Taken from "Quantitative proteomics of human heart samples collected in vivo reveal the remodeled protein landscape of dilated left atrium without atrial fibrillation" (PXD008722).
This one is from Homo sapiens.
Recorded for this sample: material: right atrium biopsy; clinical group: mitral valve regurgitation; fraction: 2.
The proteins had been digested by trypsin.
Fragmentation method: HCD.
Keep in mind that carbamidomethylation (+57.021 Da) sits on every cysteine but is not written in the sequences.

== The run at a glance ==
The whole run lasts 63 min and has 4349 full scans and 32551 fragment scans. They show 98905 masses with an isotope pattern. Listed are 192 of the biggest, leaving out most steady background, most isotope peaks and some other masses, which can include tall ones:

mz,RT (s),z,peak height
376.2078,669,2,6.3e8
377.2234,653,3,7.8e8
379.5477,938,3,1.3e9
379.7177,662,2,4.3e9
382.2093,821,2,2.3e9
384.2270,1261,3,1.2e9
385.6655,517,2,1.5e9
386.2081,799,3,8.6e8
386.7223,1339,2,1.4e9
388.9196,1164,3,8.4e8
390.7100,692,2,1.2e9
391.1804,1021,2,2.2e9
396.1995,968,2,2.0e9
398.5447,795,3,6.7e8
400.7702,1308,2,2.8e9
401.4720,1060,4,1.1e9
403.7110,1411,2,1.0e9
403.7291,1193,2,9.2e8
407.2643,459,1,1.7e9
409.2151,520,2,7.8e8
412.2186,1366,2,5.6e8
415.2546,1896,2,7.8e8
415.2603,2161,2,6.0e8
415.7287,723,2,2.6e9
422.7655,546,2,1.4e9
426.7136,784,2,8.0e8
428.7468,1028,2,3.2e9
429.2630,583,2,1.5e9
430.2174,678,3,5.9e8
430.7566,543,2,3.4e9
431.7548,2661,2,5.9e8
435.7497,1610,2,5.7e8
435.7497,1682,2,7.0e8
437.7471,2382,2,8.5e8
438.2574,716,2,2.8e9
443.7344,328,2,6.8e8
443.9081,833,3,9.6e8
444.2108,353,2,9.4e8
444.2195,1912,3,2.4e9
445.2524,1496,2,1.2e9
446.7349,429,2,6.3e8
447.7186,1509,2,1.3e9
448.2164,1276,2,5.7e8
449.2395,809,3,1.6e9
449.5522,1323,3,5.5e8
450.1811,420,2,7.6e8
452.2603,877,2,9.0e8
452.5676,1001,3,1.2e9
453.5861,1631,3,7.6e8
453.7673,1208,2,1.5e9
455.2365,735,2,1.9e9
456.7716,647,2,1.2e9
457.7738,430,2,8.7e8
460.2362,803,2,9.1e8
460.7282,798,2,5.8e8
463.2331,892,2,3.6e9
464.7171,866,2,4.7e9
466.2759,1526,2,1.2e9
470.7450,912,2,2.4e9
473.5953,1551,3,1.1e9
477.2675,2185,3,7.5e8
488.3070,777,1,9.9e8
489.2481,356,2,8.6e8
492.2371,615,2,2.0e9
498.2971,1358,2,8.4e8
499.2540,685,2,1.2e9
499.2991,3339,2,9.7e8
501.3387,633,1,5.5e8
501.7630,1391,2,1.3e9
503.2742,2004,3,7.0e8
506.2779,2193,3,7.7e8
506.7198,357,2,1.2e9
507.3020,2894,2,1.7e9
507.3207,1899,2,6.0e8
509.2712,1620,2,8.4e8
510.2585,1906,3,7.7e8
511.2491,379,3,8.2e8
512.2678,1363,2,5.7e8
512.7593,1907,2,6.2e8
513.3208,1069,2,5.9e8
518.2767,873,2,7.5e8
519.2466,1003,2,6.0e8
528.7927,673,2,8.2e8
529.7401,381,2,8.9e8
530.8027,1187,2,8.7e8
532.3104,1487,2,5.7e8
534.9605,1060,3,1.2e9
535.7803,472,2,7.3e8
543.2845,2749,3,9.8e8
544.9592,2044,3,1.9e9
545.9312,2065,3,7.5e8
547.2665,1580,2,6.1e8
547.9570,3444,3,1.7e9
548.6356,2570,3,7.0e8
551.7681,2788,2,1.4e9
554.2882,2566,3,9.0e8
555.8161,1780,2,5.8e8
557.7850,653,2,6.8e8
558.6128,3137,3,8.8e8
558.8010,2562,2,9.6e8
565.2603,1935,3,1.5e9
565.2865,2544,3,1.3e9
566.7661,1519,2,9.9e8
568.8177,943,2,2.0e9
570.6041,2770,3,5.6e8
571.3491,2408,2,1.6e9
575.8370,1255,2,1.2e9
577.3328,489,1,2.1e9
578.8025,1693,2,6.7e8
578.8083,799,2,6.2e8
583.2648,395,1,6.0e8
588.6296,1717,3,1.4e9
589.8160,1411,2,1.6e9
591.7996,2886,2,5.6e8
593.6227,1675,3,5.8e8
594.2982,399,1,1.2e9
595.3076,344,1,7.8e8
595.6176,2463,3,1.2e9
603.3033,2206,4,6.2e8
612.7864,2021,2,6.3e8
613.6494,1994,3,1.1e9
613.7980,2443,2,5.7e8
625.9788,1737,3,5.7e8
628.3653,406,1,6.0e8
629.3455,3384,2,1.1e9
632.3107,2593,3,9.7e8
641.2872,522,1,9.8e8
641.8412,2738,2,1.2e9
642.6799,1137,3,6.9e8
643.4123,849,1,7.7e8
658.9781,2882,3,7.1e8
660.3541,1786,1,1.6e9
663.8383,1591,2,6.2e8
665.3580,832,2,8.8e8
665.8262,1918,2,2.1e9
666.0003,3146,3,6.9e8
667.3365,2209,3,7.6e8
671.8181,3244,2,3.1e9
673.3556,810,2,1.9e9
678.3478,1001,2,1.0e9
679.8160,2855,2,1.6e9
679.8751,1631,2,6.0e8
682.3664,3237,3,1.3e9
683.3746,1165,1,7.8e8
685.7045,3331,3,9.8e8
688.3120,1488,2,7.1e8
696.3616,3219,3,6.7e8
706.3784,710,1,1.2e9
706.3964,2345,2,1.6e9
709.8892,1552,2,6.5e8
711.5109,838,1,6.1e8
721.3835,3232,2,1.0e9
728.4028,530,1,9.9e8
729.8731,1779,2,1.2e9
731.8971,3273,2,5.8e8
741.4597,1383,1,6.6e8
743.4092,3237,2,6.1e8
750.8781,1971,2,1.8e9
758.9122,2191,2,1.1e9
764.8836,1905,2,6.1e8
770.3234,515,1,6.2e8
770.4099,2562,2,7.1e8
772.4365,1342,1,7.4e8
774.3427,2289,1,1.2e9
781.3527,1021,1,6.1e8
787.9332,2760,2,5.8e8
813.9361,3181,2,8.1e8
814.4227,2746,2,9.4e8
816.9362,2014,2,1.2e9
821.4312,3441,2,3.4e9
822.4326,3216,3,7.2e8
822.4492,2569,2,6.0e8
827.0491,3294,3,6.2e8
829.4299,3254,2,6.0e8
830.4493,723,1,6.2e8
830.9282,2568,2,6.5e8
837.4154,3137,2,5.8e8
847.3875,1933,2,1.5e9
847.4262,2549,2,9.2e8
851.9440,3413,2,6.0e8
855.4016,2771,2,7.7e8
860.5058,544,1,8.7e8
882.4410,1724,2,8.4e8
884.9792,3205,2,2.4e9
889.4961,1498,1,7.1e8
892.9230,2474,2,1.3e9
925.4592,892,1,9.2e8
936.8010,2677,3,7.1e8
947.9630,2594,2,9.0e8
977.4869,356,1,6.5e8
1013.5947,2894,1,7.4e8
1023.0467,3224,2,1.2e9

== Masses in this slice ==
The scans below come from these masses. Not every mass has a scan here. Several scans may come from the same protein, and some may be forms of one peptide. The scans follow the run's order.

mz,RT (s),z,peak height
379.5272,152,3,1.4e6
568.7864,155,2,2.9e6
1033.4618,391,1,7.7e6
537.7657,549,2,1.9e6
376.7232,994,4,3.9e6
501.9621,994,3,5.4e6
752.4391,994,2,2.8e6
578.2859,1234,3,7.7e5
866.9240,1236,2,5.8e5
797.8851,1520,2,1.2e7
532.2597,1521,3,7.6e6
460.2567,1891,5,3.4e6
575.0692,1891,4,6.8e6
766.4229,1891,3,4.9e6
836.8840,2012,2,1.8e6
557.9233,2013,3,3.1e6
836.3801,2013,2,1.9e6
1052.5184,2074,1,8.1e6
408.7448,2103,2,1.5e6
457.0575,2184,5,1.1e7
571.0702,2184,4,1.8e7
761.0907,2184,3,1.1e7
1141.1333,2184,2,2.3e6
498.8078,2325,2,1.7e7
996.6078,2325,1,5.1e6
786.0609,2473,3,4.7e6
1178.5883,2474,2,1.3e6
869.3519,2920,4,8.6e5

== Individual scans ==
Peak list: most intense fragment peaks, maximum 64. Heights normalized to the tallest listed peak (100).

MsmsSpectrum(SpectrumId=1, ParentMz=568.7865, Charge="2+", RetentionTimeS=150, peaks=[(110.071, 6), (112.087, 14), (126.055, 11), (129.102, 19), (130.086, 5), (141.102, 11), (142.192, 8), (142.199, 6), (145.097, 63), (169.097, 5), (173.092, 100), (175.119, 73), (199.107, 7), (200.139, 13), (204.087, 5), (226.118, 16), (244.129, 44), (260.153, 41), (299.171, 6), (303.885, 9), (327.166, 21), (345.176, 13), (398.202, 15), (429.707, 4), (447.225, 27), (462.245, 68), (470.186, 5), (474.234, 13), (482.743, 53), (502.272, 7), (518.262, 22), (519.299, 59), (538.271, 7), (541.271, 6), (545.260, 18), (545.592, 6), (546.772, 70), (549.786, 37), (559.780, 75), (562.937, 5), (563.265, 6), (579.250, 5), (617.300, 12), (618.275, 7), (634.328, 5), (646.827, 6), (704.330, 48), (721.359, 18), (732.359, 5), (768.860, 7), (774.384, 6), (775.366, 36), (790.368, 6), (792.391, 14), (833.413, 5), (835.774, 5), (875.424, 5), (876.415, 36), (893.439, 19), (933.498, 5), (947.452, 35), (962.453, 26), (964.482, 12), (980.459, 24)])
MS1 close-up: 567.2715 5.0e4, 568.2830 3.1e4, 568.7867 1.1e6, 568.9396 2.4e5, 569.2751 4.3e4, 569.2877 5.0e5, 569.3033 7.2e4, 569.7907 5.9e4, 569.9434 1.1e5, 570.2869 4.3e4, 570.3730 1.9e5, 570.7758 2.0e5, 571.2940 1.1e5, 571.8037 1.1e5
Matched peaks: 112.09: imm R-NH3; 145.10: a2; 173.09: b2; 175.12: y1; 226.12: b3-H2O; 244.13: b3; 327.17: b4-H2O; 345.18: b4; 398.20: b5-H2O; 447.23: y8++; 474.23: y9-NH3++; 482.74: y9++; 502.27: y4-NH3; 518.26: y10++; 519.30: y4; 559.78: precursor-H2O++; 617.30: y5-NH3; 618.28: b7; 634.33: y5; 704.33: y6-NH3; 721.36: y6; 774.38: y7-H2O; 775.37: y7-NH3; 792.39: y7; 875.42: y8-H2O; 876.42: y8-NH3; 893.44: y8; 947.45: y9-NH3; 962.45: b10; 964.48: y9
Candidate: TAATASDSTRR (very high, 99%)
Protein: NEDD8-conjugating enzyme UBE2F (UBE2F, Q969M7)

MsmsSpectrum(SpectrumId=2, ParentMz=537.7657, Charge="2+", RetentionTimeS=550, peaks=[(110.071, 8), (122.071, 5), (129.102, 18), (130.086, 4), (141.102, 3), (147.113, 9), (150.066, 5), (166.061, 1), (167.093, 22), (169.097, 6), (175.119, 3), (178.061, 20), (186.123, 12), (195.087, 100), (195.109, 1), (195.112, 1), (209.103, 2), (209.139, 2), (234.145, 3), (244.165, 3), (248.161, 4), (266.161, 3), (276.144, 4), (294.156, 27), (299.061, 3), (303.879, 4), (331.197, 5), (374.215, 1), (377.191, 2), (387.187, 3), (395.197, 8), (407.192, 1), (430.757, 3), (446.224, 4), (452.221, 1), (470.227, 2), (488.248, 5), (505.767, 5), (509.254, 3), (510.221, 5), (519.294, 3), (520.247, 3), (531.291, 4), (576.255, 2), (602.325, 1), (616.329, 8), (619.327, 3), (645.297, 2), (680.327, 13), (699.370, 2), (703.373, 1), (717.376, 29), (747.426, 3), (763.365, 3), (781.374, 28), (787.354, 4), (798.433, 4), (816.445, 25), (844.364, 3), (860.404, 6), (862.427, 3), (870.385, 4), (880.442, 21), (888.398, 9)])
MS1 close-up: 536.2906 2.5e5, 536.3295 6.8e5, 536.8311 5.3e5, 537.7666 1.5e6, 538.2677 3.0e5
Matched peaks: 110.07: imm H; 129.10: y1-H2O; 130.09: y1-NH3; 147.11: y1; 167.09: a2; 195.09: b2; 248.16: y2; 266.16: a3; 276.14: b3-H2O; 294.16: b3; 331.20: y3-CH4SO; 377.19: b4-H2O; 387.19: int TGID; 446.22: y4-CH4SO; 452.22: b5; 505.77: precursor-CH4SO++; 509.25: y9++; 510.22: y4; 616.33: y6-CH4SO; 680.33: b7; 717.38: y7-CH4SO; 763.37: y7-H2O; 781.37: y7; 816.45: y8-CH4SO; 862.43: y8-H2O; 880.44: y8
Candidate: GHVTGIDM(+15.99)TK (very high, 99%)
Protein: Arsenite methyltransferase (AS3MT, Q9HBK9)

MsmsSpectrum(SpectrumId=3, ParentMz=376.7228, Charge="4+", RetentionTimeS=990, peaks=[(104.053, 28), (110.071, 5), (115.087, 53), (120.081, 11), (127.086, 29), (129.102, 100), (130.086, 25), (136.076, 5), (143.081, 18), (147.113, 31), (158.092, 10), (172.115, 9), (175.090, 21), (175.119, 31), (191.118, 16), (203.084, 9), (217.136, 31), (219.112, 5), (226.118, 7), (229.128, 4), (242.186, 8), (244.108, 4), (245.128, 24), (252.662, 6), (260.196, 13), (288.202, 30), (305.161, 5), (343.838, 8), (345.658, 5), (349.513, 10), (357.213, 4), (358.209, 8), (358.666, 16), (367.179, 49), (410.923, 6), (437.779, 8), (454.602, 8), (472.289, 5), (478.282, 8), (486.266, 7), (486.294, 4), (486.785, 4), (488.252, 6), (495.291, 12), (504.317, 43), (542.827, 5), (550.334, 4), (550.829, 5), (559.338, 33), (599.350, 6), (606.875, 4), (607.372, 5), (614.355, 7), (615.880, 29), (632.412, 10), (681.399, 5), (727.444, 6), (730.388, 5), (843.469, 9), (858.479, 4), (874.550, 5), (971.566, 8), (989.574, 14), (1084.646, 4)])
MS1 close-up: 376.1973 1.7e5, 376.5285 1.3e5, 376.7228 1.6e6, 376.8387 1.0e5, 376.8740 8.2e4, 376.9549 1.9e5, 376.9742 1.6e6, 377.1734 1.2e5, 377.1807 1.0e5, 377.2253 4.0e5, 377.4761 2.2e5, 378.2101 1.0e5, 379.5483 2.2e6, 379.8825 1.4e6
Matched peaks: 104.05: imm M; 115.09: a2; 120.08: imm F; 129.10: y1-H2O; 130.09: y1-NH3; 143.08: b2; 147.11: y1; 175.09: int AM-CO; 203.08: int AM; 242.19: y2-H2O; 245.13: int PF; 252.66: y4++; 260.20: y2; 357.21: int LKD; 358.21: int PFI; 410.92: y10+++; 437.78: y7++; 454.60: y11+++; 478.28: y12+++; 486.27: int KDNK; 488.25: int MLKD; 495.29: y8++; 504.32: y4; 550.33: y9-H2O++; 550.83: y9-NH3++; 559.34: y9++; 606.88: y10-H2O++; 607.37: y10-NH3++; 615.88: y10++; 632.41: y5; 681.40: y11++; 874.55: y7; 971.57: y8-H2O; 989.57: y8
Candidate: AAMLKDNKKPFIK (very high, 99%)
Protein: Short-chain specific acyl-CoA dehydrogenase, mitochondrial (ACADS, P16219)

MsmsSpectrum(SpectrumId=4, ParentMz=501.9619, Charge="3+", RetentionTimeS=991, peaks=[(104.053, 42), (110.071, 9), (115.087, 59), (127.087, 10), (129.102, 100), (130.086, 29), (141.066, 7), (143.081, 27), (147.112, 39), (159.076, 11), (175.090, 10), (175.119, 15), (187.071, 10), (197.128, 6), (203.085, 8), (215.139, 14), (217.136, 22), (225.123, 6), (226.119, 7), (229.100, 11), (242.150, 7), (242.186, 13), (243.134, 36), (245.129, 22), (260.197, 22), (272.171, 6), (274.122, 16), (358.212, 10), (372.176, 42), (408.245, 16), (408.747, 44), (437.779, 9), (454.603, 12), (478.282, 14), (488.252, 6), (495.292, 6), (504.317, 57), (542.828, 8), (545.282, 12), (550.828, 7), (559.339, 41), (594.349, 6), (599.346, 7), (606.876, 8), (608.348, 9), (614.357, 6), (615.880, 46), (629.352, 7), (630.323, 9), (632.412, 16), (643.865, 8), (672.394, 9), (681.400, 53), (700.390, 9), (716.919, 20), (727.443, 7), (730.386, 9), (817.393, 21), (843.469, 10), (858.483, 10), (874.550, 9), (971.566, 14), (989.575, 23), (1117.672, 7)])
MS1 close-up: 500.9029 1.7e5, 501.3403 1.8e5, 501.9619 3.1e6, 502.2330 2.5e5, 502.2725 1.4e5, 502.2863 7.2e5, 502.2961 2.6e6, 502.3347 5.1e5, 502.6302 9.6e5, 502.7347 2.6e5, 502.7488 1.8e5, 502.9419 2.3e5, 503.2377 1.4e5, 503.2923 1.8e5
The same neutral mass as scan 3, at another charge and at about the same time. The peaks in common include that scan's y7++, y8, y8++, y9++, y10++, y11++, y11+++ and y12+++.
Matched peaks: 104.05: imm M; 115.09: a2; 129.10: y1-H2O; 130.09: y1-NH3; 143.08: b2; 147.11: y1; 175.09: int AM-CO; 203.09: int AM; 242.19: y2-H2O; 245.13: int PF; 260.20: y2; 274.12: b3; 358.21: int PFI; 437.78: y7++; 454.60: y11+++; 478.28: y12+++; 488.25: int MLKD; 495.29: y8++; 504.32: y4; 550.83: y9-NH3++; 559.34: y9++; 606.88: y10-H2O++; 615.88: y10++; 630.32: b6; 632.41: y5; 672.39: y11-H2O++; 681.40: y11++; 716.92: y12++; 874.55: y7; 971.57: y8-H2O; 989.58: y8; 1117.67: y9
Candidate: AAMLKDNKKPFIK (very high, 99%)
Protein: Short-chain specific acyl-CoA dehydrogenase, mitochondrial (ACADS, P16219)

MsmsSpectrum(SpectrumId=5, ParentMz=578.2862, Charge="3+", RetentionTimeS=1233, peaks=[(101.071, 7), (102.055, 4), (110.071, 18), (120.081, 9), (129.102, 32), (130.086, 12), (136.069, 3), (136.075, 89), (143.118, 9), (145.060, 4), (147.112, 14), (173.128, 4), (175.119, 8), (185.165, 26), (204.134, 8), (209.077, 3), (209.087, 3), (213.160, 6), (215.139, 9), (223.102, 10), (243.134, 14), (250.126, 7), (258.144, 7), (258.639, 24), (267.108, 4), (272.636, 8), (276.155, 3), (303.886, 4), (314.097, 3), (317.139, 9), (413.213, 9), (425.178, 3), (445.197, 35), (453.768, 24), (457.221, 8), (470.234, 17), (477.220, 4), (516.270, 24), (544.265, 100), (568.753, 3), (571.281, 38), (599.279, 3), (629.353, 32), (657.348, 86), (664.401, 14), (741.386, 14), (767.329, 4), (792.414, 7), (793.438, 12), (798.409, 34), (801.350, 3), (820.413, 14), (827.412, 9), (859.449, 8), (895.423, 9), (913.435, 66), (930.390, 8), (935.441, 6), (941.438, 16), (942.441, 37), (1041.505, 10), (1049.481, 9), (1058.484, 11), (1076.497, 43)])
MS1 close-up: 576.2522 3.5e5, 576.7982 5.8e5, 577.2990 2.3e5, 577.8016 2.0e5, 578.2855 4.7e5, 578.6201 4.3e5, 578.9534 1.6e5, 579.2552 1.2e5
Matched peaks: 101.07: imm Q; 102.06: imm E; 110.07: imm H; 129.10: y1-H2O; 130.09: y1-NH3; 136.08: imm Y; 147.11: y1; 185.17: int VI-CO; 213.16: int VI; 215.14: int IT; 223.10: b3++; 258.14: y2-H2O; 267.11: int HE; 272.64: b4++; 276.16: y2; 317.14: b2; 413.21: y3; 425.18: int TGHE; 445.20: b3; 457.22: y9++; 470.23: y4; 516.27: a4; 544.27: b4; 571.28: y5; 629.35: a5; 657.35: b5; 741.39: y7; 792.41: a6; 798.41: y8; 820.41: b6; 895.42: y9-H2O; 913.44: y9; 935.44: b7; 1049.48: b9; 1058.48: y10-H2O; 1076.50: y10
Candidate: RCQVIYN(+0.98)GGITGHEK (very high, 99%)
Protein: Arsenite methyltransferase (AS3MT, Q9HBK9)

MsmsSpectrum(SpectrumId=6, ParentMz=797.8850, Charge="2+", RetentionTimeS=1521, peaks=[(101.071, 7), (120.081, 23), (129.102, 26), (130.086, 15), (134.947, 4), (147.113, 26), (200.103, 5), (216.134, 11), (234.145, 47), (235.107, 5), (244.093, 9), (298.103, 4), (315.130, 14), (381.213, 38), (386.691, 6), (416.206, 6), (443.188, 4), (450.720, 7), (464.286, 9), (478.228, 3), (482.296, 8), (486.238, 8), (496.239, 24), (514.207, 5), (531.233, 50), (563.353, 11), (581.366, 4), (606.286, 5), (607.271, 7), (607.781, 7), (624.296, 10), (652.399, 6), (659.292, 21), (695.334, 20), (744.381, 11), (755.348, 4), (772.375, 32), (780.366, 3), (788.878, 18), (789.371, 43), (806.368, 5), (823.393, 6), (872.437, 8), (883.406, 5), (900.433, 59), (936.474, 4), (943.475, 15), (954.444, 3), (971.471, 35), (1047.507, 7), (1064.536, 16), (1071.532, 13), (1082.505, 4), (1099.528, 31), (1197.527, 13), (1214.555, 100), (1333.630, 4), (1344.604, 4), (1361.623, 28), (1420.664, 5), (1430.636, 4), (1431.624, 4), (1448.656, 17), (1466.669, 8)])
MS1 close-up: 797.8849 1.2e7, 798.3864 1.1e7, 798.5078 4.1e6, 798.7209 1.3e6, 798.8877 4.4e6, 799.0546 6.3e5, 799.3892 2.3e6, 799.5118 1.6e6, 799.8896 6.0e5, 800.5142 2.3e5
Matched peaks: 101.07: imm Q; 120.08: imm F; 129.10: y1-H2O; 130.09: y1-NH3; 147.11: y1; 200.10: int QA; 216.13: y2-H2O; 234.15: y2; 235.11: int FS; 244.09: int QD; 315.13: int AQD; 381.21: y3; 386.69: b6++; 416.21: b3; 443.19: int QAQD; 450.72: b7++; 478.23: y4-H2O; 486.24: b8++; 496.24: y4; 514.21: b4-NH3; 531.23: b4; 606.29: y5-H2O; 607.27: y5-NH3; 607.78: b10++; 624.30: y5; 659.29: b5; 695.33: y6; 744.38: a6; 755.35: b6-NH3; 772.38: b6; 788.88: precursor-H2O++; 789.37: precursor-NH3++; 806.37: y7-NH3; 823.39: y7; 872.44: a7; 883.41: b7-NH3; 900.43: b7; 936.47: y8; 943.48: a8; 954.44: b8-NH3; 971.47: b8; 1047.51: y9-NH3; 1064.54: y9; 1071.53: a9; 1082.51: b9-NH3; 1099.53: b9; 1197.53: b10-NH3; 1214.56: b10; 1333.63: a11; 1344.60: b11-NH3; 1361.62: b11; 1420.66: a12; 1430.64: b12-H2O; 1431.62: b12-NH3; 1448.66: b12
Candidate: RMQDQLQAQDFSK (very high, 99%)
Protein: EH domain-containing protein 3 (EHD3, Q9NZN3)

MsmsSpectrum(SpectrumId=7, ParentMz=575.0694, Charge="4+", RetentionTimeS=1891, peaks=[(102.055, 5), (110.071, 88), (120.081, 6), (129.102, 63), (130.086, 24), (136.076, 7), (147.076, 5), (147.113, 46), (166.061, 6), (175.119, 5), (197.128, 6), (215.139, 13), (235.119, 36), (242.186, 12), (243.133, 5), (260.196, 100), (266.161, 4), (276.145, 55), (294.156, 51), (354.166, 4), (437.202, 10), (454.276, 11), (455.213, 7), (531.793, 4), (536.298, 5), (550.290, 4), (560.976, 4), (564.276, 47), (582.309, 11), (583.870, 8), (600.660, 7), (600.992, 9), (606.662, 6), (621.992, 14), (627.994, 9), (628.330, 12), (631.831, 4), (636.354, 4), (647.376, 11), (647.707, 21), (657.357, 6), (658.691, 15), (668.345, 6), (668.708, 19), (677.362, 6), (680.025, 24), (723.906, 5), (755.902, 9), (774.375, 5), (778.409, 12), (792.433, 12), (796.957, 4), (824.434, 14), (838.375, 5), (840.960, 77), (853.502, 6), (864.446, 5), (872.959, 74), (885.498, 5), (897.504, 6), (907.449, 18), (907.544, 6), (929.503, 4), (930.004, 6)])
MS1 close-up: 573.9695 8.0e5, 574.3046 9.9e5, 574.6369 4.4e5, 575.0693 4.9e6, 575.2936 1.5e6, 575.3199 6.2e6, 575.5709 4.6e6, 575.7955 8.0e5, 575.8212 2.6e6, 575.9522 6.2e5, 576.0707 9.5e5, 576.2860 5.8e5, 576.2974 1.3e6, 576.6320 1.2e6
Matched peaks: 102.06: imm E; 110.07: imm H; 129.10: a2; 130.09: y1-NH3; 147.11: y1; 235.12: int HP; 242.19: y2-H2O; 260.20: y2; 266.16: a3; 276.15: b3-H2O; 294.16: b3; 583.87: y10++; 636.35: y16+++; 668.71: y17+++; 680.03: b18+++; 853.50: y15-CH4SO++; 885.50: y15++
Candidate: GVHPHIVEM(+15.99)DRRPGIIVDLK (high, 90%)
Protein: Nebulette (NEBL, O76041)

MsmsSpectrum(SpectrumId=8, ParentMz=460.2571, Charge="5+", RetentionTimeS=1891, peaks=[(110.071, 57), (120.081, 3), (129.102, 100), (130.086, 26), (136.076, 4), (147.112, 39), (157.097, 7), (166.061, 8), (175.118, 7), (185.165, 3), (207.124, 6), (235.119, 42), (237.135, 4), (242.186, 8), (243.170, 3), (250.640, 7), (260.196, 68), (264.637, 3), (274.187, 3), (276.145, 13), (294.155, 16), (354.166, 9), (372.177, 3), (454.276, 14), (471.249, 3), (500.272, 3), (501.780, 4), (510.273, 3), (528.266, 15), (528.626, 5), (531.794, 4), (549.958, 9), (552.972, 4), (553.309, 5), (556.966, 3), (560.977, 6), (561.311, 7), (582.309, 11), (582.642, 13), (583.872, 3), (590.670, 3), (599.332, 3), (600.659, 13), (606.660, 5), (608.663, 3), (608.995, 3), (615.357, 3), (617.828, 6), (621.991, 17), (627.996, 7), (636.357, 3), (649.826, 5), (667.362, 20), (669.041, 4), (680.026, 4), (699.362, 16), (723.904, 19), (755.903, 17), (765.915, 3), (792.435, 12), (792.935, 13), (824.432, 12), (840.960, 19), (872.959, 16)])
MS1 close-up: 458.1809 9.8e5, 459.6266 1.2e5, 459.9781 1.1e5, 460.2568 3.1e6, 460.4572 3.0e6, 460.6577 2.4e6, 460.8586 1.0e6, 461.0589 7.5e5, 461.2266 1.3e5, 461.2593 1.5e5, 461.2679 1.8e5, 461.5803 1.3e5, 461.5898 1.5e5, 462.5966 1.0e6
Same neutral mass as scan 7, at another charge and at about the same time. The peaks in common include scan 7's b3, b18+++, y1, y2, y10++ and y16+++.
Matched peaks: 110.07: imm H; 129.10: a2; 130.09: y1-NH3; 147.11: y1; 157.10: b2; 207.12: int HP-CO; 235.12: int HP; 237.14: int VH; 242.19: y2-H2O; 243.17: y2-NH3; 260.20: y2; 264.64: b5++; 276.15: b3-H2O; 294.16: b3; 372.18: int HPH; 471.25: int VHPH; 500.27: a5; 528.27: b5; 552.97: y14+++; 553.31: y14+++ 13C; 583.87: y10++; 590.67: y15+++; 608.66: b16+++; 609.00: b16+++ 13C; 636.36: y16+++; 680.03: b18+++
Candidate: GVHPHIVEM(+15.99)DRRPGIIVDLK (high, 90%)
Protein: Nebulette (NEBL, O76041)

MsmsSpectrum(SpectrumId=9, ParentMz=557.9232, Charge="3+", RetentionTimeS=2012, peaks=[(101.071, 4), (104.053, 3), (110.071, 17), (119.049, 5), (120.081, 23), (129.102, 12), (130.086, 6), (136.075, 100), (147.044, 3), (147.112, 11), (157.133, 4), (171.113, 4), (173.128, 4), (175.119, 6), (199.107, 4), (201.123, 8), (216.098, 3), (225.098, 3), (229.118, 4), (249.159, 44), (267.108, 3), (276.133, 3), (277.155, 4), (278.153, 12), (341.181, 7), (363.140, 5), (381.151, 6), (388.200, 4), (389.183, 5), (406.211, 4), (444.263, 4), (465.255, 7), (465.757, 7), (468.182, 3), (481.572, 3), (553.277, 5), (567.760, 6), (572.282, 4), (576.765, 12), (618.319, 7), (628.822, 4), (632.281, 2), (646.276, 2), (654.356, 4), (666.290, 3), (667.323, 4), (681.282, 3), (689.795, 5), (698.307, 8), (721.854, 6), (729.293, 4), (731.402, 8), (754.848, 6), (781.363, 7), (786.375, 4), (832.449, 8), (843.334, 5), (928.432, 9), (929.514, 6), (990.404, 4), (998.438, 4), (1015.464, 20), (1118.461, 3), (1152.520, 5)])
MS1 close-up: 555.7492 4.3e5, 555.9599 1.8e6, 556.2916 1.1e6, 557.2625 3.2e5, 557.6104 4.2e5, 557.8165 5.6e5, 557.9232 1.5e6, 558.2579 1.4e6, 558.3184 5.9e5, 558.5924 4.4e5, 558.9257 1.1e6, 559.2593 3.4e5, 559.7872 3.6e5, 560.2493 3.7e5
Matched peaks: 101.07: imm Q; 104.05: imm M; 110.07: imm H; 120.08: imm F; 129.10: y1-H2O; 130.09: y1-NH3; 136.08: imm Y; 147.11: y1; 225.10: int HS; 249.16: a2; 267.11: int EH; 276.13: int FQ; 277.16: b2; 278.15: y2; 363.14: int NEH-H2O; 381.15: int NEH; 388.20: y3-H2O; 389.18: y3-NH3; 406.21: y3; 468.18: int NEHS; 553.28: y4; 567.76: y9-H2O++; 576.77: y9++; 632.28: y10-H2O++; 667.32: y5; 689.80: y11-NH3++; 698.31: y11++; 754.85: y12++; 781.36: y6; 928.43: y7; 998.44: y8-NH3; 1015.46: y8; 1152.52: y9
Candidate: YINEHSFNNFQMK (very high, 99%)
Protein: Adenylate cyclase type 5 (ADCY5, O95622)

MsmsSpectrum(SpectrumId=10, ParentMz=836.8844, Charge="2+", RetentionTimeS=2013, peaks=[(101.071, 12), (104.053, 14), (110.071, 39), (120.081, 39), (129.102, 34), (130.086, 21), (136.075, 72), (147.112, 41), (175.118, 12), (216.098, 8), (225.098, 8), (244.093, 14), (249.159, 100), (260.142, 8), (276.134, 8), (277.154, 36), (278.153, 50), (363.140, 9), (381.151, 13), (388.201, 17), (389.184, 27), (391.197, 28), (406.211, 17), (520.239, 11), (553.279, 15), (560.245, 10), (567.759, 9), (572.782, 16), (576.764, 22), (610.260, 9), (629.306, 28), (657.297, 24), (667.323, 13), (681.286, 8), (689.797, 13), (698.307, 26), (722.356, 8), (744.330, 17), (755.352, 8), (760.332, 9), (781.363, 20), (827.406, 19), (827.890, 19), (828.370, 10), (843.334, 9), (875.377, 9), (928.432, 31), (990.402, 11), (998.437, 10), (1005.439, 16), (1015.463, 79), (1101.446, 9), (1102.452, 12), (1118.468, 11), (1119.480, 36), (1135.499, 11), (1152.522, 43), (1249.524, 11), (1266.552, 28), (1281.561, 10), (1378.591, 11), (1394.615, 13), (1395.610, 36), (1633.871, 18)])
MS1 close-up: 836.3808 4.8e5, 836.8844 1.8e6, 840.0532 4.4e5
Matched peaks: 101.07: imm Q; 104.05: imm M; 110.07: imm H; 120.08: imm F; 129.10: y1-H2O; 130.09: y1-NH3; 136.08: imm Y; 147.11: y1; 216.10: int NE-CO; 225.10: int HS; 244.09: int NE; 249.16: a2; 260.14: y2-H2O; 276.13: int FQ; 277.15: b2; 278.15: y2; 363.14: int NEH-H2O; 381.15: int NEH; 388.20: y3-H2O; 389.18: y3-NH3; 391.20: b3; 406.21: y3; 520.24: b4; 553.28: y4; 560.25: b9++; 567.76: y9-H2O++; 576.76: y9++; 629.31: a5; 657.30: b5; 667.32: y5; 689.80: y11-NH3++; 698.31: y11++; 744.33: b6; 781.36: y6; 928.43: y7; 998.44: y8-NH3; 1005.44: b8; 1015.46: y8; 1102.45: b9-NH3; 1119.48: b9; 1135.50: y9-NH3; 1152.52: y9; 1249.52: b10-NH3; 1266.55: b10; 1281.56: y10; 1378.59: y11-NH3; 1394.62: b11; 1395.61: y11
Candidate: YINEHSFNNFQMK picked at isotope +1 (very high, 99%)
Protein: Adenylate cyclase type 5 (ADCY5, O95622)

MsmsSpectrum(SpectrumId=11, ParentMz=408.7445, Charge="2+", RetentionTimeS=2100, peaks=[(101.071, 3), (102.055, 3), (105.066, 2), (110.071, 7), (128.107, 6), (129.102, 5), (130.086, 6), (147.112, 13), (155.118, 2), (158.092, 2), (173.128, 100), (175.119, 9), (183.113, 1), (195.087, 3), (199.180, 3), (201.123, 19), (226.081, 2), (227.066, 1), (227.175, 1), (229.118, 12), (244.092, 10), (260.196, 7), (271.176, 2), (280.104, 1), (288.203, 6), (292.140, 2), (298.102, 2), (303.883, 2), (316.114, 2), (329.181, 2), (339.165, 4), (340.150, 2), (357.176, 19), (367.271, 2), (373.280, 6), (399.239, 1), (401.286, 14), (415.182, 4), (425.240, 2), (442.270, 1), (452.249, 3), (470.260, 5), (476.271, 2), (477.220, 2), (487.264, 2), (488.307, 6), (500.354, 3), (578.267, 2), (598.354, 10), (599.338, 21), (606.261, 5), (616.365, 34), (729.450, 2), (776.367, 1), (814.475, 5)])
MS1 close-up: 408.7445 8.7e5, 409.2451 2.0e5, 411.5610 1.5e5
Matched peaks: 101.07: imm Q; 129.10: y1-H2O; 130.09: y1-NH3; 147.11: y1; 173.13: a2; 183.11: b2-H2O; 199.18: int LI-CO; 201.12: b2; 227.18: int LI; 229.12: int DL; 244.09: int QD; 260.20: y2; 329.18: b3; 357.18: int IQD; 373.28: y3; 470.26: int IQDL; 488.31: y4; 598.35: y5-H2O; 599.34: y5-NH3; 616.37: y5; 729.45: y6
Candidate: SIQDLIK (very high, 99%)
Protein: E3 ubiquitin-protein ligase UBR3 (UBR3, Q6ZT12)

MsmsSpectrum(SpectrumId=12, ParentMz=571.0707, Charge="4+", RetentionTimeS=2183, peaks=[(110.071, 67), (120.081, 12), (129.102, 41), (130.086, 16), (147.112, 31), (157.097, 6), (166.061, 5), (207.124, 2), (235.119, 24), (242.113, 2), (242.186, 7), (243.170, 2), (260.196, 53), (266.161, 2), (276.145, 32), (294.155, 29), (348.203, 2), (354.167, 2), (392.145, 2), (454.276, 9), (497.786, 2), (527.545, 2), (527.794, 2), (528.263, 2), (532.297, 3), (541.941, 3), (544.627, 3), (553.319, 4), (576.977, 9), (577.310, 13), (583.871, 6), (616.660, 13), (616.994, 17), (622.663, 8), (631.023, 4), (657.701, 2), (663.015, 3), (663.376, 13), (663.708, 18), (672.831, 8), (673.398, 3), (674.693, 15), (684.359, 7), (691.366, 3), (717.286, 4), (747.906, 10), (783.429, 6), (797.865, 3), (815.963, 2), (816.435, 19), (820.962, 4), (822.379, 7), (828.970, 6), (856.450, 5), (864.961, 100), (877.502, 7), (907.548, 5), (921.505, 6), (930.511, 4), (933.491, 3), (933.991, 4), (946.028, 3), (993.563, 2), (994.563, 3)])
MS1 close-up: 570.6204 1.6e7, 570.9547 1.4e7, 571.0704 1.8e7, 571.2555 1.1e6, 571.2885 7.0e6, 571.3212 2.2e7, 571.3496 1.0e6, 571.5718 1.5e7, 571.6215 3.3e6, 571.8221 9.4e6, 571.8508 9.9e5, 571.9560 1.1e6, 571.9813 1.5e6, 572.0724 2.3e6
Compared with scan 7, the neutral mass is about 15.99 Da lighter. The peaks in common include scan 7's b3, y1, y2 and y10++. Shifted by that mass, divided by the ion's charge: scan 7's b18+++ to 674.69, y15++ to 877.50, y16+++ to 631.02, y17+++ to 663.38.
Matched peaks: 110.07: imm H; 129.10: a2; 130.09: y1-NH3; 147.11: y1; 157.10: b2; 207.12: int HP-CO; 235.12: int HP; 242.19: y2-H2O; 243.17: y2-NH3; 260.20: y2; 266.16: a3; 276.15: b3-H2O; 294.16: b3; 348.20: int PHI; 497.79: y17++++; 528.26: b5; 583.87: y10++; 631.02: y16+++; 663.38: y17+++; 663.71: y17+++ 13C; 674.69: b18+++; 820.96: y14++; 877.50: y15++; 946.03: y16++; 994.56: y17++
Candidate: GVHPHIVEMDRRPGIIVDLK (high, 90%)
Protein: Nebulette (NEBL, O76041)
Likely also present: SPGVM(+15.99)DNPLVMHQLR [z=3] - 242.11: b3; 553.32: y4; 684.36: y5; 717.29: b7; 783.43: y6; 993.56: y8

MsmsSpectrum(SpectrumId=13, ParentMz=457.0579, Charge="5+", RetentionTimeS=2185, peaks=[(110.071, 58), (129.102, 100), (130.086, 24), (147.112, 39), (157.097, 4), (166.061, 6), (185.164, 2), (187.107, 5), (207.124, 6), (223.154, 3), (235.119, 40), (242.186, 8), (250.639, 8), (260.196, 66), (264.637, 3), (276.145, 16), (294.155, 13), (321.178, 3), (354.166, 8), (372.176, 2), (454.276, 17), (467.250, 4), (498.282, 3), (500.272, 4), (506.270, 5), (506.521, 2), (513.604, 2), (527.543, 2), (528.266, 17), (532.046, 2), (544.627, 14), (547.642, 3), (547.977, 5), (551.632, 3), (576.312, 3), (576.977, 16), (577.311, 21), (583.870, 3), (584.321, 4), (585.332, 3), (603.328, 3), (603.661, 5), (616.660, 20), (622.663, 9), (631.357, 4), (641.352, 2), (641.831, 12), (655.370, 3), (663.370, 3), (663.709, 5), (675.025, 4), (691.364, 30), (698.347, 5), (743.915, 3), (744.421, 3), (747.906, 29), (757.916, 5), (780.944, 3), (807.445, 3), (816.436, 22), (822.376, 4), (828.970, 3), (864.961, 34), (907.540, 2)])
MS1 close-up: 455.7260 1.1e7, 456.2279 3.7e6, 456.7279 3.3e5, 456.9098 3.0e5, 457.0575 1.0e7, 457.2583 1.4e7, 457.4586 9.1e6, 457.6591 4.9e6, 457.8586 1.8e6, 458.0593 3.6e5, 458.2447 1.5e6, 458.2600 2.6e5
The same neutral mass as scan 12, at another charge and at about the same time. The peaks in common include that scan's b2, b3, b5, y1, y2, y10++ and y17+++.
Matched peaks: 110.07: imm H; 129.10: a2; 130.09: y1-NH3; 147.11: y1; 157.10: b2; 207.12: int HP-CO; 235.12: int HP; 242.19: y2-H2O; 260.20: y2; 264.64: b5++; 276.15: b3-H2O; 294.16: b3; 321.18: b6++; 372.18: int HPH; 500.27: a5; 528.27: b5; 547.64: y14+++; 547.98: y14+++ 13C; 576.31: int PHIVE; 583.87: y10++; 585.33: y15+++; 603.33: b16+++; 603.66: b16+++ 13C; 641.35: b6; 663.37: y17+++; 663.71: y17+++ 13C
Candidate: GVHPHIVEMDRRPGIIVDLK (high, 90%)
Protein: Nebulette (NEBL, O76041)

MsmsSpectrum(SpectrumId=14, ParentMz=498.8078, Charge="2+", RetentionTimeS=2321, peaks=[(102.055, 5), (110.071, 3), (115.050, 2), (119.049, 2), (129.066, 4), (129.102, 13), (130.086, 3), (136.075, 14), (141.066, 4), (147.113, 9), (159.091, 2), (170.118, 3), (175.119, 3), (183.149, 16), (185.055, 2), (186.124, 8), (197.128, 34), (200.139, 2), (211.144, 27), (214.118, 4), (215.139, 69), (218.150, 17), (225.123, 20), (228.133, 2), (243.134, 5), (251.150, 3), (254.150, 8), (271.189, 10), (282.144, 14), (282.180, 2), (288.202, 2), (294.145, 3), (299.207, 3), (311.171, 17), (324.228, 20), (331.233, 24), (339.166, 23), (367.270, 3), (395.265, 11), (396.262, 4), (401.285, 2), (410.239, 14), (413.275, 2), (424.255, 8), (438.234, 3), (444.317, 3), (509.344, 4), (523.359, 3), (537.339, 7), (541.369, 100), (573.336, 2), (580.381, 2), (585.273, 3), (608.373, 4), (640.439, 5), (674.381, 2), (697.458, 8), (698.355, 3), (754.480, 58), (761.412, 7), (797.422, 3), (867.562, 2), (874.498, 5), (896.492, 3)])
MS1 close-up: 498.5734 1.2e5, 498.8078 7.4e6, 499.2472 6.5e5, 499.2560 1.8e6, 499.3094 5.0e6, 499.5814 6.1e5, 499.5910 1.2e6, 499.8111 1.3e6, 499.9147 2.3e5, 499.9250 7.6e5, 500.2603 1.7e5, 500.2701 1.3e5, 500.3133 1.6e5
Matched peaks: 102.06: a1; 115.05: int GG; 129.10: y1-H2O; 130.09: y1-NH3; 147.11: y1; 183.15: int PI-CO; 197.13: int VP; 200.14: y2-H2O; 211.14: int PI; 214.12: int GGV; 215.14: a2; 218.15: y2; 225.12: b2-H2O; 228.13: int LGG; 243.13: b2; 254.15: int GVP; 271.19: y5++; 282.14: b3-H2O; 311.17: int GGVP; 324.23: int PII; 331.23: y3; 339.17: b4-H2O; 395.27: int PIIA; 438.23: b5-H2O; 444.32: y4; 541.37: y5; 640.44: y6; 697.46: y7; 754.48: y8; 867.56: y9
Candidate: ELGGVPIIAK (very high, 99%)
Protein: Armadillo repeat-containing X-linked protein 1 (ARMCX1, Q9P291)

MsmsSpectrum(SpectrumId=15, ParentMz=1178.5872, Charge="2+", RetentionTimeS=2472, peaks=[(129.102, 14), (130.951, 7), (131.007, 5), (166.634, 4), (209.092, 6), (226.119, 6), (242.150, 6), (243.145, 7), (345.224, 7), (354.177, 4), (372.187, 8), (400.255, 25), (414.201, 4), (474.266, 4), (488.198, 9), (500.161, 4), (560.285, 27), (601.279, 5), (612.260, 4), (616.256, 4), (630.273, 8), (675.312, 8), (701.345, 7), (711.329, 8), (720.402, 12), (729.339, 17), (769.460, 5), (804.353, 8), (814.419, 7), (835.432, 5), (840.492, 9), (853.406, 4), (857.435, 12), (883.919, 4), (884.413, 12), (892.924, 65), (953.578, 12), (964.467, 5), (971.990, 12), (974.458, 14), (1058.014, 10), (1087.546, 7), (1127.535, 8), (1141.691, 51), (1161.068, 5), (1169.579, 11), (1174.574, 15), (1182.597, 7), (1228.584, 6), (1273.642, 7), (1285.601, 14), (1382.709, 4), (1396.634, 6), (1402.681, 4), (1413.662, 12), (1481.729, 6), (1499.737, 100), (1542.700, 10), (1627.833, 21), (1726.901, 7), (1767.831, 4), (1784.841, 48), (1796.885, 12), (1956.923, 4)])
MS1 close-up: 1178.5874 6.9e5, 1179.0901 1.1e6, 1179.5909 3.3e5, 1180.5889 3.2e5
Matched peaks: 129.10: y1-H2O; 242.15: b2; 400.26: y4; 414.20: b4; 560.29: y5; 612.26: b6-H2O; 630.27: b6; 675.31: y6; 701.35: a7; 711.33: b7-H2O; 729.34: b7; 804.35: y7; 814.42: y15++; 857.44: b8; 971.99: y18++; 974.46: y9; 1058.01: y20++; 1087.55: y10; 1169.58: precursor-H2O++; 1174.57: y11; 1182.60: b11; 1273.64: y12; 1382.71: b13; 1402.68: y13; 1481.73: y14-H2O; 1499.74: y14; 1627.83: y15; 1726.90: y16; 1796.89: b17; 1956.92: b18
Candidate: LQGDSEVKPEVSLGLEDCPGVK (very high, 99%)
Protein: Armadillo repeat-containing X-linked protein 1 (ARMCX1, Q9P291)

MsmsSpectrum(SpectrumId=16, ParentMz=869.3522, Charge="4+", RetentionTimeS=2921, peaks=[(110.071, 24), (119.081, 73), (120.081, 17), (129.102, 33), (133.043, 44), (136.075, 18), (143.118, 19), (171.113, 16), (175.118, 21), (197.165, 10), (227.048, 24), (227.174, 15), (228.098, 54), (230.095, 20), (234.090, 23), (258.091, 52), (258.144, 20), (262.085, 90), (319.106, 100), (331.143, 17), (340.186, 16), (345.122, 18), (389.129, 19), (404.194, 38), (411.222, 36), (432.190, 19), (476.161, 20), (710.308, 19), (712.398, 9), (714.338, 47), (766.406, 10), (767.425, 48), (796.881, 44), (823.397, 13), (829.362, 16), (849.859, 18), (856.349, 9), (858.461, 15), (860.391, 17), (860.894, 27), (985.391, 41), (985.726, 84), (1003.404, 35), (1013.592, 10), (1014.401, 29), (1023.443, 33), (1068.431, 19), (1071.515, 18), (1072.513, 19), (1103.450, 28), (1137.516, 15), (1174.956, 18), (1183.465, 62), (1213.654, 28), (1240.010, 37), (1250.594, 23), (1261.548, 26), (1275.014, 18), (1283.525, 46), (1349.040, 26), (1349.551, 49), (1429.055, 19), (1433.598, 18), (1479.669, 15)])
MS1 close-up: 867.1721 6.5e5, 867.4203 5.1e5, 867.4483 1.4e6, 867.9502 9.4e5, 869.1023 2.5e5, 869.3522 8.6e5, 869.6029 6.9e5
Matched peaks: 110.07: imm H; 120.08: imm F; 133.04: imm C(cam); 143.12: int GI-CO; 171.11: int GI; 175.12: y1; 230.10: int PC-CO; 234.09: a2; 258.09: int PC; 258.14: int GIS; 262.09: b2; 319.11: b3; 331.14: int CGI; 345.12: int SPC; 389.13: int PCM; 404.19: a4; 432.19: b4; 476.16: int SPCM; 714.34: y5; 829.36: y6; 849.86: y14++; 985.39: y24+++; 985.73: y24+++ 13C; 1003.40: y16++; 1014.40: y25+++; 1023.44: y8; 1103.45: y18++; 1174.96: b20++; 1183.47: y19++; 1240.01: y20++; 1261.55: y10; 1275.01: y21-NH3++; 1283.53: y21++; 1349.04: y22++; 1349.55: y22++ 13C; 1429.06: y23++; 1433.60: y12
Candidate: TCGISPCMSLCAECFHQGDHTGHDFNMFR picked at isotope +2 (very high, 99%)
Protein: E3 ubiquitin-protein ligase UBR3 (UBR3, Q6ZT12)

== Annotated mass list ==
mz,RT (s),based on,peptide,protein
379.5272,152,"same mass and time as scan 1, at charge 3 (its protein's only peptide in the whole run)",TAATASDSTRR,UBE2F (rests on one peptide)
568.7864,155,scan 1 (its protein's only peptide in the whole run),TAATASDSTRR,UBE2F (rests on one peptide)
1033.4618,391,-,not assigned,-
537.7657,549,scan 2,GHVTGIDM(+15.99)TK,AS3MT
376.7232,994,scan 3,AAMLKDNKKPFIK,ACADS
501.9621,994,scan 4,AAMLKDNKKPFIK,ACADS
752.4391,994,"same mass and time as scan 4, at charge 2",AAMLKDNKKPFIK,ACADS
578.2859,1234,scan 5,RCQVIYN(+0.98)GGITGHEK,AS3MT
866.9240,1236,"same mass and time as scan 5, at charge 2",RCQVIYN(+0.98)GGITGHEK,AS3MT
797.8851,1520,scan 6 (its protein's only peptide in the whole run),RMQDQLQAQDFSK,EHD3 (rests on one peptide)
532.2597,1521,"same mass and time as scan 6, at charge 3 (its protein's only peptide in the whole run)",RMQDQLQAQDFSK,EHD3 (rests on one peptide)
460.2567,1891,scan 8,GVHPHIVEM(+15.99)DRRPGIIVDLK,NEBL
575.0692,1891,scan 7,GVHPHIVEM(+15.99)DRRPGIIVDLK,NEBL
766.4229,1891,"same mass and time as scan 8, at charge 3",GVHPHIVEM(+15.99)DRRPGIIVDLK,NEBL
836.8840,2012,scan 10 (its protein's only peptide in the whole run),YINEHSFNNFQMK picked at isotope +1,ADCY5 (rests on one peptide)
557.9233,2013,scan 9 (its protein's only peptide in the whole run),YINEHSFNNFQMK,ADCY5 (rests on one peptide)
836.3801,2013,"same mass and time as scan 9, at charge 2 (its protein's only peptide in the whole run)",YINEHSFNNFQMK,ADCY5 (rests on one peptide)
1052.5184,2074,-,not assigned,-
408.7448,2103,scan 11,SIQDLIK,UBR3
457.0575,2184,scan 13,GVHPHIVEMDRRPGIIVDLK,NEBL
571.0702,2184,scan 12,GVHPHIVEMDRRPGIIVDLK,NEBL
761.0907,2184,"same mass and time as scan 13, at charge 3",GVHPHIVEMDRRPGIIVDLK,NEBL
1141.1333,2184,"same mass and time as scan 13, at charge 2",GVHPHIVEMDRRPGIIVDLK,NEBL
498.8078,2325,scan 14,ELGGVPIIAK,ARMCX1
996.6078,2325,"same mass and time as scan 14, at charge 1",ELGGVPIIAK,ARMCX1
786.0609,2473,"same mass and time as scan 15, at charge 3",LQGDSEVKPEVSLGLEDCPGVK,ARMCX1
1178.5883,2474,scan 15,LQGDSEVKPEVSLGLEDCPGVK,ARMCX1
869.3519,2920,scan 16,TCGISPCMSLCAECFHQGDHTGHDFNMFR picked at isotope +2,UBR3

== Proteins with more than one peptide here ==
- Scans 2 and 5: 2 peptides of Arsenite methyltransferase (AS3MT, Q9HBK9). These scans cover residues 96-105 and 270-284 of its 375 residues.
- Scans 11 and 16: 2 peptides of E3 ubiquitin-protein ligase UBR3 (UBR3, Q6ZT12). These scans cover residues 135-163 and 1391-1397 of its 1888 residues.
- Scans 14 and 15: 2 peptides of Armadillo repeat-containing X-linked protein 1 (ARMCX1, Q9P291). These scans cover residues 70-91 and 245-254 of its 453 residues.